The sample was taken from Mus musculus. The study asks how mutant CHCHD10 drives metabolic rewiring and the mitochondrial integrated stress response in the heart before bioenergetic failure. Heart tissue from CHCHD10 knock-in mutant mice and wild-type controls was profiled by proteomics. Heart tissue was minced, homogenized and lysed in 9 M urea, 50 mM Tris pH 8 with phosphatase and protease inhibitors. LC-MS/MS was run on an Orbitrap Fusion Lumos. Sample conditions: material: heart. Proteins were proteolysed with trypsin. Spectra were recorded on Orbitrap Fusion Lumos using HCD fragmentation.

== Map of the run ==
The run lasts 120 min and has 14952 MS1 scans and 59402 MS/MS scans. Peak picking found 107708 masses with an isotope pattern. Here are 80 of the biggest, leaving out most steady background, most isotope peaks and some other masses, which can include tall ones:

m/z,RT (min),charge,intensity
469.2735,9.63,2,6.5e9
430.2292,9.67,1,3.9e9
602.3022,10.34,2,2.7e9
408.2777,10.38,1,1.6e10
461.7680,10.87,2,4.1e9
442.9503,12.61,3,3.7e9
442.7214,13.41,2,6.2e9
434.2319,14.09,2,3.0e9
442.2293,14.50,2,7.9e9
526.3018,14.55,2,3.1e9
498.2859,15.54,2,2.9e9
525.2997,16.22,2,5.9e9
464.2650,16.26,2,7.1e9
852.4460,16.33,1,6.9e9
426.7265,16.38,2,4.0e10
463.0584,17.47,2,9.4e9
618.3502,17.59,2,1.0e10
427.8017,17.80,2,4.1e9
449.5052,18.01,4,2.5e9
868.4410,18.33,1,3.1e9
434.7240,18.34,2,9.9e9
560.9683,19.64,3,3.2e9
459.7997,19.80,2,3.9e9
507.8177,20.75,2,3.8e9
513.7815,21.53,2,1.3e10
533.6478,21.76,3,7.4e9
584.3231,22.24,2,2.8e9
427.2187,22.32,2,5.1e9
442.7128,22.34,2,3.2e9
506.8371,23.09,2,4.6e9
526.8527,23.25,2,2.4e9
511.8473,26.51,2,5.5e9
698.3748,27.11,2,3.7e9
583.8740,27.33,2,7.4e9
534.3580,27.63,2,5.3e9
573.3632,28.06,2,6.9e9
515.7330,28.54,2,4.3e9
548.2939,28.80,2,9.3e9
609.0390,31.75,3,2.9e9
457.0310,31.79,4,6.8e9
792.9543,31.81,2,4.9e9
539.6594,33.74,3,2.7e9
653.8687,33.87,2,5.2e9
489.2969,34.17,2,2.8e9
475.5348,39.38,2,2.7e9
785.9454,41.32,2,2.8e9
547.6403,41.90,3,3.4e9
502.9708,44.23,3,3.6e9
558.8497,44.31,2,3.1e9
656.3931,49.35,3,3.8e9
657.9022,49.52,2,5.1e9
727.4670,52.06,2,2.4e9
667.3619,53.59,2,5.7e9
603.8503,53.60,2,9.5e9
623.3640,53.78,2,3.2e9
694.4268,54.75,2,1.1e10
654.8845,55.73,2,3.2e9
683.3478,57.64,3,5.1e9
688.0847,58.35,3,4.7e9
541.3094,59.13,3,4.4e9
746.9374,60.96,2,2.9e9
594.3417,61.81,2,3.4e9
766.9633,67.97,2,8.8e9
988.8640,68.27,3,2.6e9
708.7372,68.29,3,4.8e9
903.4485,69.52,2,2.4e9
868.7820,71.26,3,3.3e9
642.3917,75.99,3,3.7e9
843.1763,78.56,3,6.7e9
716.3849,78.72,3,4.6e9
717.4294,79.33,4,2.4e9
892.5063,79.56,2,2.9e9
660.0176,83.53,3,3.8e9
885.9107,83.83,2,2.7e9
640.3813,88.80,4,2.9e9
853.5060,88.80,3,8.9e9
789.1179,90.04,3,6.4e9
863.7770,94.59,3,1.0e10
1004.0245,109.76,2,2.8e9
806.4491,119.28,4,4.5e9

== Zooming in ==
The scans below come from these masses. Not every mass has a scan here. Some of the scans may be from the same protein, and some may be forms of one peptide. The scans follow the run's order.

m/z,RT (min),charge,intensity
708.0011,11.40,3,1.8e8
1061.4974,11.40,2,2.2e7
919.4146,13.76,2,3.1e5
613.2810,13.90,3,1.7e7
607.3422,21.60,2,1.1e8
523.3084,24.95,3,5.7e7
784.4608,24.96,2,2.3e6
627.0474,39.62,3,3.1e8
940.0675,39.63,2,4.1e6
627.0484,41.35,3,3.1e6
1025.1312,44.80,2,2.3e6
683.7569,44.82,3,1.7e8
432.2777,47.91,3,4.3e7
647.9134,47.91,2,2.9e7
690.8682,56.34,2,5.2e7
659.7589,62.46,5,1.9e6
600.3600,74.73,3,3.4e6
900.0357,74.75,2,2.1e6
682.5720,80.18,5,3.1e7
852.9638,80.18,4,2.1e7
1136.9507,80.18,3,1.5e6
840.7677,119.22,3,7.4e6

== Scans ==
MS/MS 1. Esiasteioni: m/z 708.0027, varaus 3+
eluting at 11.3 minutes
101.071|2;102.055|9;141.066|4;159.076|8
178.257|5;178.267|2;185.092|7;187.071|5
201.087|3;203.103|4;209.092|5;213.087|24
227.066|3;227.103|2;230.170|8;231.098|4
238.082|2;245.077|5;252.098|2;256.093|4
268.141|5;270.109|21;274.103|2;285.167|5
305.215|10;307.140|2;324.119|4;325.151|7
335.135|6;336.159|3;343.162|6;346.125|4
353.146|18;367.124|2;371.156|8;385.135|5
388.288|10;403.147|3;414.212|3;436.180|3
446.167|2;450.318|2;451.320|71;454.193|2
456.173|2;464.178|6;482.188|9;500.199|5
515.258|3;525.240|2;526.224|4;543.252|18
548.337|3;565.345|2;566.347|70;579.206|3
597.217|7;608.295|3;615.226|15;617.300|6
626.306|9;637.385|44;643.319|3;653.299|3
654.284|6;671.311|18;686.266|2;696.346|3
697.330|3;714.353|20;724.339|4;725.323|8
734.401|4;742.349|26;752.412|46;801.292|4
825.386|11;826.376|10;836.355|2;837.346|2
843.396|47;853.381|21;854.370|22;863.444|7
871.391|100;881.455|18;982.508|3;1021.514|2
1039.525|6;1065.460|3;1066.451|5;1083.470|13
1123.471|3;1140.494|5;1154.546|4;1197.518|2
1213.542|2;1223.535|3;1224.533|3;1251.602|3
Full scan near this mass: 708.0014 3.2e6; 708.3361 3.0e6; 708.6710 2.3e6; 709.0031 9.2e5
Matched peaks:
101.07	a1
102.06	E immonium
141.07	int GT-H2O
159.08	int GT
185.09	int PD-CO
187.07	int DA
201.09	int AE
203.10	int TE-CO
209.09	int EP-H2O
213.09	int PD
227.07	int ED-H2O
227.10	int EP
231.10	int TE
245.08	int ED
256.09	int DGT-H2O
268.14	b2-NH3
270.11	int PDG
274.10	int DGT
285.17	b2
305.22	intact tag
336.16	b5²⁺
346.13	int TED
371.16	int PDGT
403.15	int DGTE
414.21	b3
451.32	y1
500.20	int PDGTE
515.26	a4
525.24	b4-H2O
526.22	b4-NH3
543.25	b4
548.34	y2-H2O
566.35	y2
615.23	int PDGTED
617.30	y9-H2O²⁺
626.31	y9²⁺
637.39	y3
643.32	a5
653.30	b5-H2O
654.28	b5-NH3
671.31	b5
714.35	a6
724.34	b6-H2O
725.32	b6-NH3
734.40	y4-H2O
742.35	b6
752.41	y4
843.40	a7
853.38	b7-H2O
854.37	b7-NH3
863.44	y5-H2O
871.39	b7
881.46	y5
982.51	y6
1021.51	y7-H2O
1039.53	y7
1065.46	b9-H2O
1066.45	b9-NH3
1083.47	b9
1123.47	b10-NH3
1140.49	b10
1154.55	y8
1223.54	b11-H2O
1224.53	b11-H2O 13C
1251.60	y9
Proposed peptides:
1. QREEQAEPDGTEDADK[TMTpro] (99%)
From: Myosin-6 (Myh6, Q02566)

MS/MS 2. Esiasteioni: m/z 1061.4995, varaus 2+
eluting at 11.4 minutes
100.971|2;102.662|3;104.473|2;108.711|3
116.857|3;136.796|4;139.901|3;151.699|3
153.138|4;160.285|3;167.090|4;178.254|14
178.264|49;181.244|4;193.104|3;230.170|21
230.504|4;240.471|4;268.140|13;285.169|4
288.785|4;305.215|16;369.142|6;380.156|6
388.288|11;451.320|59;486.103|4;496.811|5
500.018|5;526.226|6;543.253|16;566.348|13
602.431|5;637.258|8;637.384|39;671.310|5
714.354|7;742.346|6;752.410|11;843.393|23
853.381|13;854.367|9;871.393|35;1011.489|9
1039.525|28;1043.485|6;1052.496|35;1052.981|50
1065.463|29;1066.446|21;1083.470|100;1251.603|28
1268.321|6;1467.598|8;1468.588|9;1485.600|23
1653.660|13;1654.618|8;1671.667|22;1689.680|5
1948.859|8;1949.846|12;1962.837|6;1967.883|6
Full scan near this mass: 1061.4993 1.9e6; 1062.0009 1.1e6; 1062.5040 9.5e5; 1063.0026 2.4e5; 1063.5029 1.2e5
Same neutral mass as scan 1, in a different charge state and at about the same time. Recurring here: scan 1's b7, b9, y1, y2, y3, y4, y7 and y9.
Matched peaks:
268.14	b2-NH3
285.17	b2
305.22	intact tag
451.32	y1
526.23	b4-NH3
543.25	b4
566.35	y2
637.38	y3
671.31	b5
714.35	a6
742.35	b6
752.41	y4
843.39	a7
853.38	b7-H2O
854.37	b7-NH3
871.39	b7
1039.53	y7
1052.50	precursor-H2O²⁺
1052.98	precursor-NH3²⁺
1065.46	b9-H2O
1066.45	b9-NH3
1083.47	b9
1251.60	y9
1467.60	b13-H2O
1468.59	b13-NH3
1485.60	b13
1653.66	b15-H2O
1671.67	b15
Proposed peptides:
1. QREEQAEPDGTEDADK[TMTpro] (99%)
From: Myosin-6 (Myh6, Q02566)

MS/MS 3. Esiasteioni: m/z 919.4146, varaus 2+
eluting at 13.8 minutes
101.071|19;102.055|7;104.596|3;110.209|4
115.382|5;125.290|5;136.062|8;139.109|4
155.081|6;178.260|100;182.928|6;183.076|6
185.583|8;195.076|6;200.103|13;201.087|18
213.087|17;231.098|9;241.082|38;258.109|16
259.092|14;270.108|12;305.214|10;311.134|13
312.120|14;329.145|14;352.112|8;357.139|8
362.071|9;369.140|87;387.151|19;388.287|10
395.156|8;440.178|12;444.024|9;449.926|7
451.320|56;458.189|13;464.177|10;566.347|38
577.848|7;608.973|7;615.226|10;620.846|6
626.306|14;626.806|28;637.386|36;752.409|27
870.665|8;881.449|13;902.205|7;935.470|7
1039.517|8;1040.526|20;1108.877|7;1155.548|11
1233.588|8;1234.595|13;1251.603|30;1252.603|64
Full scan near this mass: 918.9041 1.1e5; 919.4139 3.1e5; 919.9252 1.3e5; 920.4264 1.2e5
Relative to scan 2, this peptide measures about 284.17 Da lighter. Recurring here: scan 2's y1, y2, y3, y4, y7 and y9.
Matched peaks:
101.07	Q immonium
102.06	a1
183.08	int AE-H2O
200.10	int QA
201.09	int AE
213.09	int PD
231.10	a2
241.08	b2-H2O
258.11	int EQ
259.09	b2
270.11	int PDG
305.21	intact tag
311.13	int EQA-H2O
329.15	int EQA
369.14	b3-H2O
387.15	b3
440.18	b4-H2O
451.32	y1
458.19	b4
566.35	y2
615.23	int PDGTED
626.31	y9²⁺
637.39	y3
752.41	y4
881.45	y5
1039.52	y7
1233.59	y9-H2O
1251.60	y9
Proposed peptides:
1. EEQAEPDGTEDADK[TMTpro] (99%)
From: Myosin-6 (Myh6, Q02566)

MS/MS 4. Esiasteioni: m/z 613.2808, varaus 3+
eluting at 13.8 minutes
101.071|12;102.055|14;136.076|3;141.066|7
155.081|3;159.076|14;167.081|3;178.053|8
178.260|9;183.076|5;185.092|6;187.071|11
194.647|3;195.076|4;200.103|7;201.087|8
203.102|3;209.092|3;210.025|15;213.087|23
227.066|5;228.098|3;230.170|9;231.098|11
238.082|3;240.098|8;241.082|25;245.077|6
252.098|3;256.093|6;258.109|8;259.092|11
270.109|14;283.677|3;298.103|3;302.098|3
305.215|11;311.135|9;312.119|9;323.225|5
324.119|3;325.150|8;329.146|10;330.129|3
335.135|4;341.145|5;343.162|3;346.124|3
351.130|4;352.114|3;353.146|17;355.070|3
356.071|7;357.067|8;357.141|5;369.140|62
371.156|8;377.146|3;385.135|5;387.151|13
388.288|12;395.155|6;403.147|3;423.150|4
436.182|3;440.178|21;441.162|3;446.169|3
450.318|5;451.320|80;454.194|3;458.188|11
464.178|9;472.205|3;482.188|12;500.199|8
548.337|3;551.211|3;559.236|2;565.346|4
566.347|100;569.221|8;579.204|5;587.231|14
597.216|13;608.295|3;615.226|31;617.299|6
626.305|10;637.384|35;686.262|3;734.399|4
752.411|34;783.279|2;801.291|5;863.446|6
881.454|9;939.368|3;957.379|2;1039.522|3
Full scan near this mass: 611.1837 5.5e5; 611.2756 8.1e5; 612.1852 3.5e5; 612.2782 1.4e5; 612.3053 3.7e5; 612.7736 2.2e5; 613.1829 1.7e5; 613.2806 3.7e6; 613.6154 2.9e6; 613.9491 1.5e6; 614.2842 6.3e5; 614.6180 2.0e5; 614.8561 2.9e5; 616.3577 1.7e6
The same neutral mass as scan 3, at another charge and at about the same time. Shared peaks include scan 3's b4, y1, y2, y3, y4, y5, y7 and y9²⁺.
Matched peaks:
101.07	Q immonium
102.06	a1
141.07	int GT-H2O
159.08	int GT
183.08	int AE-H2O
185.09	int PD-CO
187.07	int DA
200.10	int QA
201.09	int AE
213.09	int PD
227.07	int ED-H2O
231.10	a2
240.10	int EQ-H2O
241.08	b2-H2O
245.08	int ED
258.11	int EQ
259.09	b2
270.11	int PDG
283.68	y2²⁺
302.10	int DAD
305.22	intact tag
311.14	int EQA-H2O
329.15	int EQA
346.12	int TED
369.14	b3-H2O
371.16	int PDGT
387.15	b3
403.15	int DGTE
440.18	b4-H2O
441.16	b4-NH3
451.32	y1
458.19	b4
500.20	int PDGTE
548.34	y2-H2O
559.24	a5
566.35	y2
569.22	b5-H2O
587.23	b5
615.23	int PDGTED
617.30	y9-H2O²⁺
626.31	y9²⁺
637.38	y3
734.40	y4-H2O
752.41	y4
863.45	y5-H2O
881.45	y5
939.37	b9-H2O
957.38	b9
1039.52	y7
Proposed peptides:
1. EEQAEPDGTEDADK[TMTpro] (99%)
From: Myosin-6 (Myh6, Q02566)

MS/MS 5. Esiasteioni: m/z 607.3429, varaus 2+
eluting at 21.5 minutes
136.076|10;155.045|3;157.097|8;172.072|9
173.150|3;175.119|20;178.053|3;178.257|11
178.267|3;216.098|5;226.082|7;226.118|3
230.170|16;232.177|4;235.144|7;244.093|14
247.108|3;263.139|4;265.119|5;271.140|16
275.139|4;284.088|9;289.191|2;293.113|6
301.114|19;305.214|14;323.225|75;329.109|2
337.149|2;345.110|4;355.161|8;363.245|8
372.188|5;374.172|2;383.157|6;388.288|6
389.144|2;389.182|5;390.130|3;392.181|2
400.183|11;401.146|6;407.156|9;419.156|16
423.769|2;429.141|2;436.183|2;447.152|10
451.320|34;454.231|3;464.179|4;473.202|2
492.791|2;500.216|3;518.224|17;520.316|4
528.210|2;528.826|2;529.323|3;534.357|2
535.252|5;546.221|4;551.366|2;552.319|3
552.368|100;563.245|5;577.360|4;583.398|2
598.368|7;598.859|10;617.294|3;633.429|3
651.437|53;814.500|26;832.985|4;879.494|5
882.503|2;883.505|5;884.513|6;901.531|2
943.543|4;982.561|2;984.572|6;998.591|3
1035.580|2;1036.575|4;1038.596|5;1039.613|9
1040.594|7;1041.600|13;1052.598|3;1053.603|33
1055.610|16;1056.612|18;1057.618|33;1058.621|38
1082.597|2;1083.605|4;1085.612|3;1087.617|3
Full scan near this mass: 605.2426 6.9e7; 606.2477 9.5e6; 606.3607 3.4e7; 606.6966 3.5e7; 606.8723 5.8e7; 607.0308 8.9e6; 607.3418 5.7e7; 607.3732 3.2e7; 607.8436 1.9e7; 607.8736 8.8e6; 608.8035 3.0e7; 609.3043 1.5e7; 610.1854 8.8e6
Matched peaks:
136.08	Y immonium
157.10	b2
271.14	b3
301.11	int GNE
305.21	intact tag
372.19	a4
374.17	int EYV-H2O
383.16	b4-NH3
389.14	int NEY-H2O
392.18	int EYV
400.18	b4
407.16	int NEY
451.32	y1
464.18	int GNEY
534.36	y2-H2O
535.25	a5
546.22	b5-NH3
552.37	y2
563.25	b5
633.43	y3-H2O
651.44	y3
814.50	y4
943.54	y5
Proposed peptides:
1. VGNEYVTK[TMTpro] (99%)
From: Myosin-6 (Myh6, Q02566) (or a close relative)

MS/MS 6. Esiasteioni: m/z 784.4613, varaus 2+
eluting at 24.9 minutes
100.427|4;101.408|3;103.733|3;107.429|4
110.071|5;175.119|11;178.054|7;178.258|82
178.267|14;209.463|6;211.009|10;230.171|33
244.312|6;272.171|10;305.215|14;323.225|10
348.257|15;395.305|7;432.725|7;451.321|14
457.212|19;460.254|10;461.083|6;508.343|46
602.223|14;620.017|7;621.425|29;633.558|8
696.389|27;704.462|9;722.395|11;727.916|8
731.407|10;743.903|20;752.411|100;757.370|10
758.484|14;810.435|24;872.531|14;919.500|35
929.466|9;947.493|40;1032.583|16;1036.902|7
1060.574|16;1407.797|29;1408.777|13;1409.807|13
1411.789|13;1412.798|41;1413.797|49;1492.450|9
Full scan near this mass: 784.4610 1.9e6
Matched peaks:
110.07	H immonium
305.22	intact tag
451.32	y1
508.34	y2
621.43	y3
696.39	b3
758.48	y4
810.44	b4
872.53	y5
919.50	a5
947.49	b5
1032.58	a6
1060.57	b6
Proposed peptides:
1. [TMTpro]-LYDNHLGK[TMTpro] (99%)
From: Myosin-6 (Myh6, Q02566) (or a close relative)

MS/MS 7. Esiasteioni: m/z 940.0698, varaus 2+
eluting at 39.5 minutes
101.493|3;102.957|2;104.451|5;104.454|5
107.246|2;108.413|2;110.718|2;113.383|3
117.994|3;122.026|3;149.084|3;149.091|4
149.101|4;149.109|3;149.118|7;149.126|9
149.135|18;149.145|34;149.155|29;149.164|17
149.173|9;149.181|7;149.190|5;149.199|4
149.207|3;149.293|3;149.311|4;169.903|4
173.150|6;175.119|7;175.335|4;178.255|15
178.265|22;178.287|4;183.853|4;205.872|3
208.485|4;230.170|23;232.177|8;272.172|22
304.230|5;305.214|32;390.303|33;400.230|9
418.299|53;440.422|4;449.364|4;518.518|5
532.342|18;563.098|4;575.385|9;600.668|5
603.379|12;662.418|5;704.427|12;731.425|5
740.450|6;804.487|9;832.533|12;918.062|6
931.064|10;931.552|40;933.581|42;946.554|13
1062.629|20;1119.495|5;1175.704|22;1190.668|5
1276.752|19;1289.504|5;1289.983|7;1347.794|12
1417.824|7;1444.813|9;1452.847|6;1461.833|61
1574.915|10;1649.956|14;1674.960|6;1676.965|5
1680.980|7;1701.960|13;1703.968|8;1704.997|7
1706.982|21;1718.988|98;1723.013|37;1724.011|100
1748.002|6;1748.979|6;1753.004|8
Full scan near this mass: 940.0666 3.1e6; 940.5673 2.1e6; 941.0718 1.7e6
Matched peaks:
175.12	y1
272.17	y2
305.21	intact tag
390.30	a1
400.23	y3
418.30	b1
532.34	b2
575.39	a3
603.38	b3
662.42	int TK[TMTpro]Q
704.43	b4
731.43	y10²⁺
740.45	b8²⁺
804.49	b9²⁺
832.53	y4
931.06	precursor-H2O²⁺
931.55	precursor-NH3²⁺
933.58	y5
946.55	b6
1062.63	y6
1175.70	y7
1276.75	y8
1347.79	y9
1444.81	y10-NH3
1461.83	y10
Proposed peptides:
1. [TMTpro]-INATLETK[TMTpro]QPR (99%)
From: Myosin-6 (Myh6, Q02566) (or a close relative)

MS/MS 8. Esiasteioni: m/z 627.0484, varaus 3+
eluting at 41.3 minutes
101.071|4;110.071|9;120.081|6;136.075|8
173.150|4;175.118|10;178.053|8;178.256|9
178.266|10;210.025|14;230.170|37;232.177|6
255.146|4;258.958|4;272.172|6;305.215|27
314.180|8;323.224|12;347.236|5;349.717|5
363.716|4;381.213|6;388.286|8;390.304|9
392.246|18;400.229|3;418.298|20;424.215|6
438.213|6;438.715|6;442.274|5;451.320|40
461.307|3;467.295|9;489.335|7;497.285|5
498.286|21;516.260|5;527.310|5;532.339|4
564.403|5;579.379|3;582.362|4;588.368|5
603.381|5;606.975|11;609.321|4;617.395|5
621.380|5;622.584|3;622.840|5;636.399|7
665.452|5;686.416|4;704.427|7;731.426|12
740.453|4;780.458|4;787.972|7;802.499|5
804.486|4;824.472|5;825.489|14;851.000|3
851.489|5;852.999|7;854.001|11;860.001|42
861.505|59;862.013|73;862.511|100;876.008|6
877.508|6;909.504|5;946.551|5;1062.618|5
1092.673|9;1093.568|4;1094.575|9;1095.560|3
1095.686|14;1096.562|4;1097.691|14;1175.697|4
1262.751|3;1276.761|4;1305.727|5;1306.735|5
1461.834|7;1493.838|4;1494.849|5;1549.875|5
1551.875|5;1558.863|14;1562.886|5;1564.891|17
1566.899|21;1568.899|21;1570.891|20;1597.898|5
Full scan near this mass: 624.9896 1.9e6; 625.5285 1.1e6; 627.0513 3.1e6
Same neutral mass as scan 7, at another charge, but 2 min later. Shared peaks include that scan's y1, y2, y3, y6, y7, y8, y10 and y10²⁺.
Matched peaks:
101.07	Q immonium
175.12	y1
255.15	y2-NH3
272.17	y2
305.22	intact tag
390.30	a1
400.23	y3
418.30	b1
467.30	y5²⁺
532.34	b2
603.38	b3
621.38	precursor-NH3³⁺
686.42	b4-H2O
704.43	b4
731.43	y10²⁺
740.45	b8²⁺
804.49	b9²⁺
853.00	b10²⁺
946.55	b6
1062.62	y6
1175.70	y7
1276.76	y8
1461.83	y10
Proposed peptides:
1. [TMTpro]-INATLETK[TMTpro]QPR (90%)
From: Myosin-6 (Myh6, Q02566) (or a close relative)

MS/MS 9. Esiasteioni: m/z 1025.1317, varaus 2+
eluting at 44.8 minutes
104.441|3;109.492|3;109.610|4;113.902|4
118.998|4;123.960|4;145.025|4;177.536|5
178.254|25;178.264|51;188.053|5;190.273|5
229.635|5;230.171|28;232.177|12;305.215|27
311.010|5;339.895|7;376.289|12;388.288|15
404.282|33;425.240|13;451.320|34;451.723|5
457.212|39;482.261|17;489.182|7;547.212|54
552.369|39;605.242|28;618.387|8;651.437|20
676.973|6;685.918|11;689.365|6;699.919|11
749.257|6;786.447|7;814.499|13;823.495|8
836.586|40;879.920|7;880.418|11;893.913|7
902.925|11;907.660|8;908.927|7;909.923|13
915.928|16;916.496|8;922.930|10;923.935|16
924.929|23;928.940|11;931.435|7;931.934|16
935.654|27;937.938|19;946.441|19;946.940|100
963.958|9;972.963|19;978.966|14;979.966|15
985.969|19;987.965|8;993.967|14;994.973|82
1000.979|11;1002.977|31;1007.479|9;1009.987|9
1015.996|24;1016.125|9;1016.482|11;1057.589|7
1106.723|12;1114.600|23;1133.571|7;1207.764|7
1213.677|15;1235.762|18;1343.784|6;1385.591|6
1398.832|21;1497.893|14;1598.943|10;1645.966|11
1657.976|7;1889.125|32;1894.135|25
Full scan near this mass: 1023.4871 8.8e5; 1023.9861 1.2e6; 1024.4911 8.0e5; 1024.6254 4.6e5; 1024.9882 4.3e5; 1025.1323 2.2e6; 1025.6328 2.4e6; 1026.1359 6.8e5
Compared with scan 5, this peptide measures about 835.58 Da heavier. The peaks in common include that scan's y1, y2, y3 and y4. Shifted by that mass: that scan's b3 to 1106.72 (b5 here), b4 to 1235.76 (b6 here), b5 to 1398.83 (b7 here).
Matched peaks:
305.22	intact tag
376.29	a1
404.28	b1
451.32	y1
552.37	y2
618.39	b6²⁺
651.44	y3
699.92	b7²⁺
814.50	y4
823.50	y9²⁺
836.59	b2
907.66	a3
935.65	b3
1016.13	precursor-H2O²⁺
1057.59	y6
1106.72	b5
1114.60	y7
1207.76	a6
1213.68	y8
1235.76	b6
1398.83	b7
1497.89	b8
1598.94	b9
1645.97	y9
Proposed peptides:
1. [TMTpro]-VK[TMTpro]VGNEYVTK[TMTpro] (99%)
From: Myosin-6 (Myh6, Q02566) (or a close relative)

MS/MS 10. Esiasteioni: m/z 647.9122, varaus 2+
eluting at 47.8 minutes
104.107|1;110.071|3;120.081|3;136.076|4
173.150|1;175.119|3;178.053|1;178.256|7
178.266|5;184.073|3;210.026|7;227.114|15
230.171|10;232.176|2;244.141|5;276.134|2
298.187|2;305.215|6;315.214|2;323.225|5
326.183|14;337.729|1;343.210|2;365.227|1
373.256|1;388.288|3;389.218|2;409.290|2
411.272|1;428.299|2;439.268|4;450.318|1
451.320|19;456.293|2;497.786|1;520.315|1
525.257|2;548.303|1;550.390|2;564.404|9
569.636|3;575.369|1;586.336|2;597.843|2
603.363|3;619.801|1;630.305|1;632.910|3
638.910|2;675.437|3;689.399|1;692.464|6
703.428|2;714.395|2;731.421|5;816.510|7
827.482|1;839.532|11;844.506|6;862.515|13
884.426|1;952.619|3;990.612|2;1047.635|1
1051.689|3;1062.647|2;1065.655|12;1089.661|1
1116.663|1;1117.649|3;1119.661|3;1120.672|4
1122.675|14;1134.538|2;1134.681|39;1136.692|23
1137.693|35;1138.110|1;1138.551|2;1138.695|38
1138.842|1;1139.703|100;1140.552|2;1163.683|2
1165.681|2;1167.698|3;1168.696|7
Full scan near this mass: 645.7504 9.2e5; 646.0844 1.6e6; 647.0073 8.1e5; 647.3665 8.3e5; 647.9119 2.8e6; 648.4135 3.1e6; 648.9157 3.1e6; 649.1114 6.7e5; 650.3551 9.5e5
Matched peaks:
120.08	F immonium
227.11	b2-NH3
244.14	b2
305.22	intact tag
315.21	a3
326.18	b3-NH3
343.21	b3
389.22	int IFQ
428.30	a4
439.27	b4-NH3
451.32	y1
456.29	b4
564.40	y2
575.37	a5
586.34	b5-NH3
603.36	b5
638.91	precursor-H2O²⁺
675.44	y3-NH3
692.46	y3
703.43	a6
714.40	b6-NH3
731.42	b6
816.51	a7
827.48	b7-NH3
839.53	y4
844.51	b7
952.62	y5
1051.69	y6
Proposed peptides:
1. SRVIFQLK[TMTpro] (99%)
From: Myosin-6 (Myh6, Q02566) (or a close relative)

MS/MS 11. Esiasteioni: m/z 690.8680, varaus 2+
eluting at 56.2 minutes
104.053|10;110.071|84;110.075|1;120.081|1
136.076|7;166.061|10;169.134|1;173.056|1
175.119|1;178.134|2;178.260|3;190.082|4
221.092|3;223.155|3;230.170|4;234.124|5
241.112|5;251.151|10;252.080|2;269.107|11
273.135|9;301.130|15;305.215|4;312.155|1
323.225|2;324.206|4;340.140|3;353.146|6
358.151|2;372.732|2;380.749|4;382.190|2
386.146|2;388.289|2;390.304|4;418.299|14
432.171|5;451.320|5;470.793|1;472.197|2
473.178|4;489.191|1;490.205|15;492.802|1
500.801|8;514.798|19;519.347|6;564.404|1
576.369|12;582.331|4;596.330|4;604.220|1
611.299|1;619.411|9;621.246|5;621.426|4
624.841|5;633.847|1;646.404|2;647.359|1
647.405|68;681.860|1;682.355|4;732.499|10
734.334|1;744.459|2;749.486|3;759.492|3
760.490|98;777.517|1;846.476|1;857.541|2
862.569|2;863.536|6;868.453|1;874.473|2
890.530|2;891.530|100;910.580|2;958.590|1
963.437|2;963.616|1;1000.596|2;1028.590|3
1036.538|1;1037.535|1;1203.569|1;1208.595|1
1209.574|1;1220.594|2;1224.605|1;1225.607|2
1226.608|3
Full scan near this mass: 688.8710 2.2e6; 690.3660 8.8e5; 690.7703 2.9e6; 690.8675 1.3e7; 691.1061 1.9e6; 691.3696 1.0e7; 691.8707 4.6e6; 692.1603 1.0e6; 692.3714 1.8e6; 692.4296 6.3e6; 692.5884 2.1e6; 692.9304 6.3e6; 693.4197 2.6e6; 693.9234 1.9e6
Matched peaks:
104.05	M immonium
110.07	H immonium
136.08	Y immonium
173.06	y2-NH3
190.08	y2
221.09	int YG
241.11	int MH-CO
269.11	int MH
273.14	int HY-CO
301.13	int HY
305.22	intact tag
353.15	y3
358.15	int HYG
382.19	int IMH
390.30	a1
418.30	b1
432.17	int MHY
472.20	y4-H2O
473.18	y4-NH3
489.19	int MHYG
490.21	y4
514.80	b7²⁺
519.35	b2
576.37	b3
596.33	b8²⁺
604.22	y5-NH3
619.41	a4
621.25	y5
624.84	b9²⁺
647.41	b4
681.86	precursor-H2O²⁺
682.36	precursor-NH3²⁺
732.50	a5
734.33	y6
760.49	b5
863.54	a6
891.53	b6
963.44	y9
1000.60	a7
1028.59	b7
Proposed peptides:
1. [TMTpro]-LTGAIMHYGN (99%)
From: Myosin-6 (Myh6, Q02566)

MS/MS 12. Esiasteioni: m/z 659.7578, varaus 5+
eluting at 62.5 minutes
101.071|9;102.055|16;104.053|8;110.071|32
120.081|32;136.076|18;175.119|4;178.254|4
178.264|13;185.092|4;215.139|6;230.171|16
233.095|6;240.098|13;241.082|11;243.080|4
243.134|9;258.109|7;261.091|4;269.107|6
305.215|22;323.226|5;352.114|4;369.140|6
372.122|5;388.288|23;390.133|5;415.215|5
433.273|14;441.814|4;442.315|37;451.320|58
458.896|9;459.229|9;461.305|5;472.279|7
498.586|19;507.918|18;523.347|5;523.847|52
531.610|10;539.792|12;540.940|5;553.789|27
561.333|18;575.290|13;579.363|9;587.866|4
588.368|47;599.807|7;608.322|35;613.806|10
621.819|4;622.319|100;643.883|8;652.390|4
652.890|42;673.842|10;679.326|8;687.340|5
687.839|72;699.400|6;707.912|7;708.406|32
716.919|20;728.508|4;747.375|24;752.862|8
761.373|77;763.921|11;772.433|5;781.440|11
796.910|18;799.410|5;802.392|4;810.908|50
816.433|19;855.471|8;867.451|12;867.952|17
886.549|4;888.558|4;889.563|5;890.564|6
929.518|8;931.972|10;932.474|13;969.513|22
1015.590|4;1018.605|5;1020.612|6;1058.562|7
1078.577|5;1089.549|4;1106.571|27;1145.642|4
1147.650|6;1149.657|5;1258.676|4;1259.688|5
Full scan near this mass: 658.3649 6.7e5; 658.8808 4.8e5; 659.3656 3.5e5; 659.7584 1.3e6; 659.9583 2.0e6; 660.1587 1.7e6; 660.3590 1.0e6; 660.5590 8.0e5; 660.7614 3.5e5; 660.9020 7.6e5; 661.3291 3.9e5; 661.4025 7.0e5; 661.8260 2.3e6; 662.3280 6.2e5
Matched peaks:
101.07	Q immonium
102.06	E immonium
104.05	M immonium
110.07	H immonium
120.08	F immonium
136.08	Y immonium
215.14	int LE-CO
240.10	int EQ-H2O
243.13	int LE
258.11	int EQ
269.11	int HM
305.22	intact tag
415.22	b7³⁺
433.27	b1
442.32	y2²⁺
451.32	y1
458.90	b8³⁺
459.23	b8³⁺ 13C
507.92	b9³⁺
523.85	y3²⁺
540.94	b10³⁺
553.79	b6²⁺
561.33	b2
579.36	y4-H2O²⁺
588.37	y4²⁺
613.81	b7-NH3²⁺
622.32	b7²⁺
643.88	y5-H2O²⁺
652.89	y5²⁺
679.33	b8-NH3²⁺
687.84	b8²⁺
707.91	y6-H2O²⁺
708.41	b3
716.92	y6²⁺
752.86	b9-NH3²⁺
761.37	b9²⁺
772.43	y7-H2O²⁺
781.44	y7²⁺
802.39	b10-NH3²⁺
810.91	b10²⁺
855.47	b4
867.45	b11²⁺
867.95	b11²⁺ 13C
931.97	b12²⁺
932.47	b12²⁺ 13C
969.51	b5
1078.58	a6
1089.55	b6-NH3
1106.57	b6
Proposed peptides:
1. [TMTpro]-QQFFNHHMFVLEQEEYK[TMTpro]K[TMTpro] (99%)
From: Myosin-6 (Myh6, Q02566) (or a close relative)

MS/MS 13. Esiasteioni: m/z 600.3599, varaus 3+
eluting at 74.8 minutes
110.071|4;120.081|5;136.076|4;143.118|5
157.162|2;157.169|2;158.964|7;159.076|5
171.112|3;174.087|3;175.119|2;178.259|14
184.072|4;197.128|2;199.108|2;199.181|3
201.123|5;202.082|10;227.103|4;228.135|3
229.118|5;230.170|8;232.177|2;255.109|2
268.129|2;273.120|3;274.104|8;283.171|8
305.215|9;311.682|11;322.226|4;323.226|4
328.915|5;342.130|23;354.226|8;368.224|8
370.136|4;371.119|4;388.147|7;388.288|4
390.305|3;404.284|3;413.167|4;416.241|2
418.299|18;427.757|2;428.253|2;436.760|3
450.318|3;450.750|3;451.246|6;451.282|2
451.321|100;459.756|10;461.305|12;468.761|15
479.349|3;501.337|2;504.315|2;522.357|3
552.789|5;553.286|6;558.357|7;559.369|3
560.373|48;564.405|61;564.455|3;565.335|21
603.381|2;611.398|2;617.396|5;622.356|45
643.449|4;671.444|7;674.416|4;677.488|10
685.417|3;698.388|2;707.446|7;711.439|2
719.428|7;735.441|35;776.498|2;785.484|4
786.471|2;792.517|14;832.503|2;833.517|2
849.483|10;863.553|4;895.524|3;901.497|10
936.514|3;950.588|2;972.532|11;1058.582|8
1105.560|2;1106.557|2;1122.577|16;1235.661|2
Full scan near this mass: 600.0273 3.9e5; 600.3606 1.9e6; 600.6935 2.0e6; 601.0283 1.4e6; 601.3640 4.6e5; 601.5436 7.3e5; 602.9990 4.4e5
Matched peaks:
143.12	int GL-CO
159.08	int SA
171.11	int GL
174.09	int NS-CO
184.07	int NS-H2O
201.12	int DL-CO
202.08	int NS
228.14	int LN
229.12	int DL
255.11	int NSA-H2O
273.12	int NSA
274.10	int SAD
305.22	intact tag
388.15	int NSAD
390.31	a1
418.30	b1
451.32	y1
501.34	b2-CH4SO
558.36	b3-CH4SO
564.41	y2
565.34	b2
622.36	b3
671.44	b4-CH4SO
677.49	y3
707.45	a4
735.44	b4
785.48	b5-CH4SO
792.52	y4
849.48	b5
863.55	y5
936.51	b6
950.59	y6
1058.58	b8-CH4SO
1105.56	b8-NH3
1106.56	b8-NH3 13C
1122.58	b8
1235.66	b9
Proposed peptides:
1. [TMTpro]-LM[Oxidation]GLNSADLLK[TMTpro] (99%)
From: Myosin-6 (Myh6, Q02566) (or a close relative)

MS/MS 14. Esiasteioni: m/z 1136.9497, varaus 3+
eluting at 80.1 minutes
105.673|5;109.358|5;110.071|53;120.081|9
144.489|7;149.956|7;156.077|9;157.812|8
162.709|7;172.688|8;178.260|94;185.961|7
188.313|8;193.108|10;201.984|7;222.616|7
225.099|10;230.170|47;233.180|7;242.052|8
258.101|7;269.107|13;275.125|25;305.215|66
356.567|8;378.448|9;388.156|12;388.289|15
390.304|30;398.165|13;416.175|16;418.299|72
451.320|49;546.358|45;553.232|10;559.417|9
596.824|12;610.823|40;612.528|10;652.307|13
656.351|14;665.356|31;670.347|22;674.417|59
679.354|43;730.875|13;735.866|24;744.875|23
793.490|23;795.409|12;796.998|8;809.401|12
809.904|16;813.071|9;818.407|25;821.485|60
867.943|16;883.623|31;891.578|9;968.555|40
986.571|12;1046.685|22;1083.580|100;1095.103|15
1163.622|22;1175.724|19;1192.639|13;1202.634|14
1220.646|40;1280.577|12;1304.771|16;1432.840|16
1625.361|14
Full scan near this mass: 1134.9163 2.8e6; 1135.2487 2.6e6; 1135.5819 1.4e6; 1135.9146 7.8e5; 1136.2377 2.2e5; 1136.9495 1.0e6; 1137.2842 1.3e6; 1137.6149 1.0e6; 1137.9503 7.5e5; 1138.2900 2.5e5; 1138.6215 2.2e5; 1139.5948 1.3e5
Compared with scan 12, the neutral mass is about 114.07 Da heavier. Shared peaks include scan 12's y1. Shifted by that mass, divided by the ion's charge: scan 12's b5 to 1083.58 (b6 here), b6 to 1220.65 (b7 here), b6²⁺ to 610.82 (b7²⁺ here), b7²⁺ to 679.35 (b8²⁺ here), b8²⁺ to 744.88 (b9²⁺ here).
Matched peaks:
110.07	H immonium
120.08	F immonium
269.11	int HM
275.13	int HH
305.22	intact tag
390.30	a1
416.18	int HMF
418.30	b1
451.32	y1
546.36	b2
553.23	int HHMF
610.82	b7²⁺
670.35	b8-H2O²⁺
674.42	b3
679.35	b8²⁺
735.87	b9-H2O²⁺
744.88	b9²⁺
793.49	a4
809.40	b10-H2O²⁺
809.90	b10-H2O²⁺ 13C
818.41	b10²⁺
821.49	b4
867.94	b11²⁺
883.62	y2
968.56	b5
1046.69	y3
1083.58	b6
1095.10	y12²⁺
1163.62	y13²⁺
1175.72	y4
1192.64	a7
1202.63	b7-H2O
1220.65	b7
1304.77	y5
1432.84	y6
Proposed peptides:
1. [TMTpro]-LQQFFN[Deamidated]HHMFVLEQEEYK[TMTpro]K[TMTpro] (99%)
From: Myosin-6 (Myh6, Q02566) (or a close relative)

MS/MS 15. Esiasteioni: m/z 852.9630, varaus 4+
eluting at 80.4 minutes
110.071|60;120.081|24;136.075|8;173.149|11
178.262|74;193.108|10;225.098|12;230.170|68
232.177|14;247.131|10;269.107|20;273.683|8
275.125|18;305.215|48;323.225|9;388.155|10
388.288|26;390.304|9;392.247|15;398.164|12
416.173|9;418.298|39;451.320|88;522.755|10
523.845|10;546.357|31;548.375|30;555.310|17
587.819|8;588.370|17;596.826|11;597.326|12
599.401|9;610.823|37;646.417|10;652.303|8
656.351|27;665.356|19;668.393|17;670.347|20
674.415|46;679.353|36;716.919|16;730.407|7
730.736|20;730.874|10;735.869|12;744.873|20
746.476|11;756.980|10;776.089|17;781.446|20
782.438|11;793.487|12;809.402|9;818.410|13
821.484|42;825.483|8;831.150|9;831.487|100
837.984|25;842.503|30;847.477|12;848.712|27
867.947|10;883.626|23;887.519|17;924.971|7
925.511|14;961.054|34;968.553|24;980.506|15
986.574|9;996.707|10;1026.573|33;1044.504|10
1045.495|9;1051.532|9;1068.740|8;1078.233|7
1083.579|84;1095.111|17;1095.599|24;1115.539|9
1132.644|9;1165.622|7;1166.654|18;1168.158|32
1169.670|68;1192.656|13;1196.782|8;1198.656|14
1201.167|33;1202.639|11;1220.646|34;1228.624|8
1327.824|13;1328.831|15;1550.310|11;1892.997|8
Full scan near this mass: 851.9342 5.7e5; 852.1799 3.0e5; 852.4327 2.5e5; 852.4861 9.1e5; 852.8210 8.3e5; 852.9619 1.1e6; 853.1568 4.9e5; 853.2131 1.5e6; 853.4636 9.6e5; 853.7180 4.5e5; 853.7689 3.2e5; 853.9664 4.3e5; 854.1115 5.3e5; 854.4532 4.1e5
Same neutral mass as scan 14, in a different charge state and at about the same time. Shared peaks include scan 14's b7²⁺, b8²⁺, b9²⁺, b10²⁺, b11²⁺, y1, y2 and y12²⁺.
Matched peaks:
110.07	H immonium
120.08	F immonium
136.08	Y immonium
247.13	int HH-CO
269.11	int HM
275.13	int HH
305.22	intact tag
390.30	a1
416.17	int HMF
418.30	b1
451.32	y1
523.85	y3²⁺
546.36	b2
588.37	y4²⁺
610.82	b7²⁺
646.42	a3
670.35	b8-H2O²⁺
674.42	b3
679.35	b8²⁺
716.92	y6²⁺
730.41	y12³⁺
735.87	b9-H2O²⁺
744.87	b9²⁺
776.09	y13³⁺
781.45	y7²⁺
793.49	a4
809.40	b10-H2O²⁺
818.41	b10²⁺
821.48	b4
837.98	y8²⁺
848.71	precursor-NH3⁴⁺
867.95	b11²⁺
883.63	y2
887.52	y9²⁺
961.05	y10²⁺
968.55	b5
1026.57	y11²⁺
1083.58	b6
1095.11	y12²⁺
1202.64	b7-H2O
1220.65	b7
Proposed peptides:
1. [TMTpro]-LQQFFN[Deamidated]HHMFVLEQEEYK[TMTpro]K[TMTpro] (99%)
From: Myosin-6 (Myh6, Q02566) (or a close relative)

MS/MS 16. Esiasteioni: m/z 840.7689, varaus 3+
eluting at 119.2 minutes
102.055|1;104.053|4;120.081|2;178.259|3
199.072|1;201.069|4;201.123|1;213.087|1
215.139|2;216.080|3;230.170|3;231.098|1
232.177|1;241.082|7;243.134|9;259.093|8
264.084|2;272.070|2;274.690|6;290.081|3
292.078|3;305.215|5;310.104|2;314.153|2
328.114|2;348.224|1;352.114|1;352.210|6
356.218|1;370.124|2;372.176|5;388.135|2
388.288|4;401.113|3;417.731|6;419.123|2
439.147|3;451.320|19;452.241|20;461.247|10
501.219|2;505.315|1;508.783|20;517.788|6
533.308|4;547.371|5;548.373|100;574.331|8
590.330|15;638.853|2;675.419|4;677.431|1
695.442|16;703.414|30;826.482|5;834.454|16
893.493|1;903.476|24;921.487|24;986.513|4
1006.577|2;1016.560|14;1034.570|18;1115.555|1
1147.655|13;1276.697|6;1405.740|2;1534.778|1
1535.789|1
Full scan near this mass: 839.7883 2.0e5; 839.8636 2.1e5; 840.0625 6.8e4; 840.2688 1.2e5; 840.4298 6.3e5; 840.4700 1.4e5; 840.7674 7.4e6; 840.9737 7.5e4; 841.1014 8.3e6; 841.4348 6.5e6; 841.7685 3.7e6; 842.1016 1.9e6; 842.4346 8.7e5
Matched peaks:
102.06	E immonium
104.05	M immonium
120.08	F immonium
201.12	int SI
215.14	int LE-CO
231.10	int EE-CO
241.08	int EE-H2O
243.13	int LE
259.09	int EE
264.08	int C[Carbamidomethyl]M-CO
272.07	int EC[Carbamidomethyl]-H2O
274.69	y2²⁺
290.08	int EC[Carbamidomethyl]
292.08	int C[Carbamidomethyl]M
305.22	intact tag
348.22	y3²⁺
356.22	int ILE
370.12	int EEE-H2O
372.18	int LEE
388.14	int EEE
401.11	int EEC[Carbamidomethyl]-H2O
419.12	int EEC[Carbamidomethyl]
439.15	int C[Carbamidomethyl]MF
451.32	y1
501.22	int LEEE
505.32	a2
533.31	b2
548.37	y2
590.33	b3
675.42	a4
677.43	y3-H2O
695.44	y3
703.41	b4
826.48	y4
834.45	b5
893.49	a6
903.48	b6-H2O
921.49	b6
986.51	y5
1006.58	a7
1016.56	b7-H2O
1034.57	b7
1115.56	y6
1147.66	b8
1276.70	b9
1405.74	b10
1534.78	b11
1535.79	b11 13C
Proposed peptides:
1. [TMTpro]-PMGIMSILEEEC[Carbamidomethyl]MFPK[TMTpro] (99%)
From: Myosin-6 (Myh6, Q02566) (or a close relative)

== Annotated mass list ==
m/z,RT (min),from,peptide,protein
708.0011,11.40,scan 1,QREEQAEPDGTEDADK[TMTpro],Myh6
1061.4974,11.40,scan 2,QREEQAEPDGTEDADK[TMTpro],Myh6
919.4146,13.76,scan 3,EEQAEPDGTEDADK[TMTpro],Myh6
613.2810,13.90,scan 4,EEQAEPDGTEDADK[TMTpro],Myh6
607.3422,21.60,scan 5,VGNEYVTK[TMTpro],Myh6 (or a close relative)
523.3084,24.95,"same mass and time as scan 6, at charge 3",[TMTpro]-LYDNHLGK[TMTpro],Myh6 (or a close relative)
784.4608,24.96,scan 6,[TMTpro]-LYDNHLGK[TMTpro],Myh6 (or a close relative)
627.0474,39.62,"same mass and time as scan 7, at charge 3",[TMTpro]-INATLETK[TMTpro]QPR,Myh6 (or a close relative)
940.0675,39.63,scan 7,[TMTpro]-INATLETK[TMTpro]QPR,Myh6 (or a close relative)
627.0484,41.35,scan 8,[TMTpro]-INATLETK[TMTpro]QPR,Myh6 (or a close relative)
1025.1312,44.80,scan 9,[TMTpro]-VK[TMTpro]VGNEYVTK[TMTpro],Myh6 (or a close relative)
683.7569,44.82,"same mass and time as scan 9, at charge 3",[TMTpro]-VK[TMTpro]VGNEYVTK[TMTpro],Myh6 (or a close relative)
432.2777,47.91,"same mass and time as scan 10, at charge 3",SRVIFQLK[TMTpro],Myh6 (or a close relative)
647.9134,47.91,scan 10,SRVIFQLK[TMTpro],Myh6 (or a close relative)
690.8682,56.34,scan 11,[TMTpro]-LTGAIMHYGN,Myh6
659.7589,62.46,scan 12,[TMTpro]-QQFFNHHMFVLEQEEYK[TMTpro]K[TMTpro],Myh6 (or a close relative)
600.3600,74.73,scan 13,[TMTpro]-LM[Oxidation]GLNSADLLK[TMTpro],Myh6 (or a close relative)
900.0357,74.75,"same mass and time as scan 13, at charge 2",[TMTpro]-LM[Oxidation]GLNSADLLK[TMTpro],Myh6 (or a close relative)
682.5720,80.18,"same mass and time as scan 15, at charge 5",[TMTpro]-LQQFFN[Deamidated]HHMFVLEQEEYK[TMTpro]K[TMTpro],Myh6 (or a close relative)
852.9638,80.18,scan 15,[TMTpro]-LQQFFN[Deamidated]HHMFVLEQEEYK[TMTpro]K[TMTpro],Myh6 (or a close relative)
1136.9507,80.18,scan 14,[TMTpro]-LQQFFN[Deamidated]HHMFVLEQEEYK[TMTpro]K[TMTpro],Myh6 (or a close relative)
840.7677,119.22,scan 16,[TMTpro]-PMGIMSILEEEC[Carbamidomethyl]MFPK[TMTpro],Myh6 (or a close relative)

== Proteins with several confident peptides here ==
- Scans 1, 2, 3, 4, 5, 6, 7, 8, 9, 10, 11, 12, 13, 14, 15 and 16: 12 peptides of Myosin-6 (Myh6, Q02566). These scans cover residues 272-279, 353-362, 369-384, 388-398, 405-414, 444-454, 486-504, 528-543 and 553-560 of its 1938 residues. 9 of the peptides could also come from a close relative.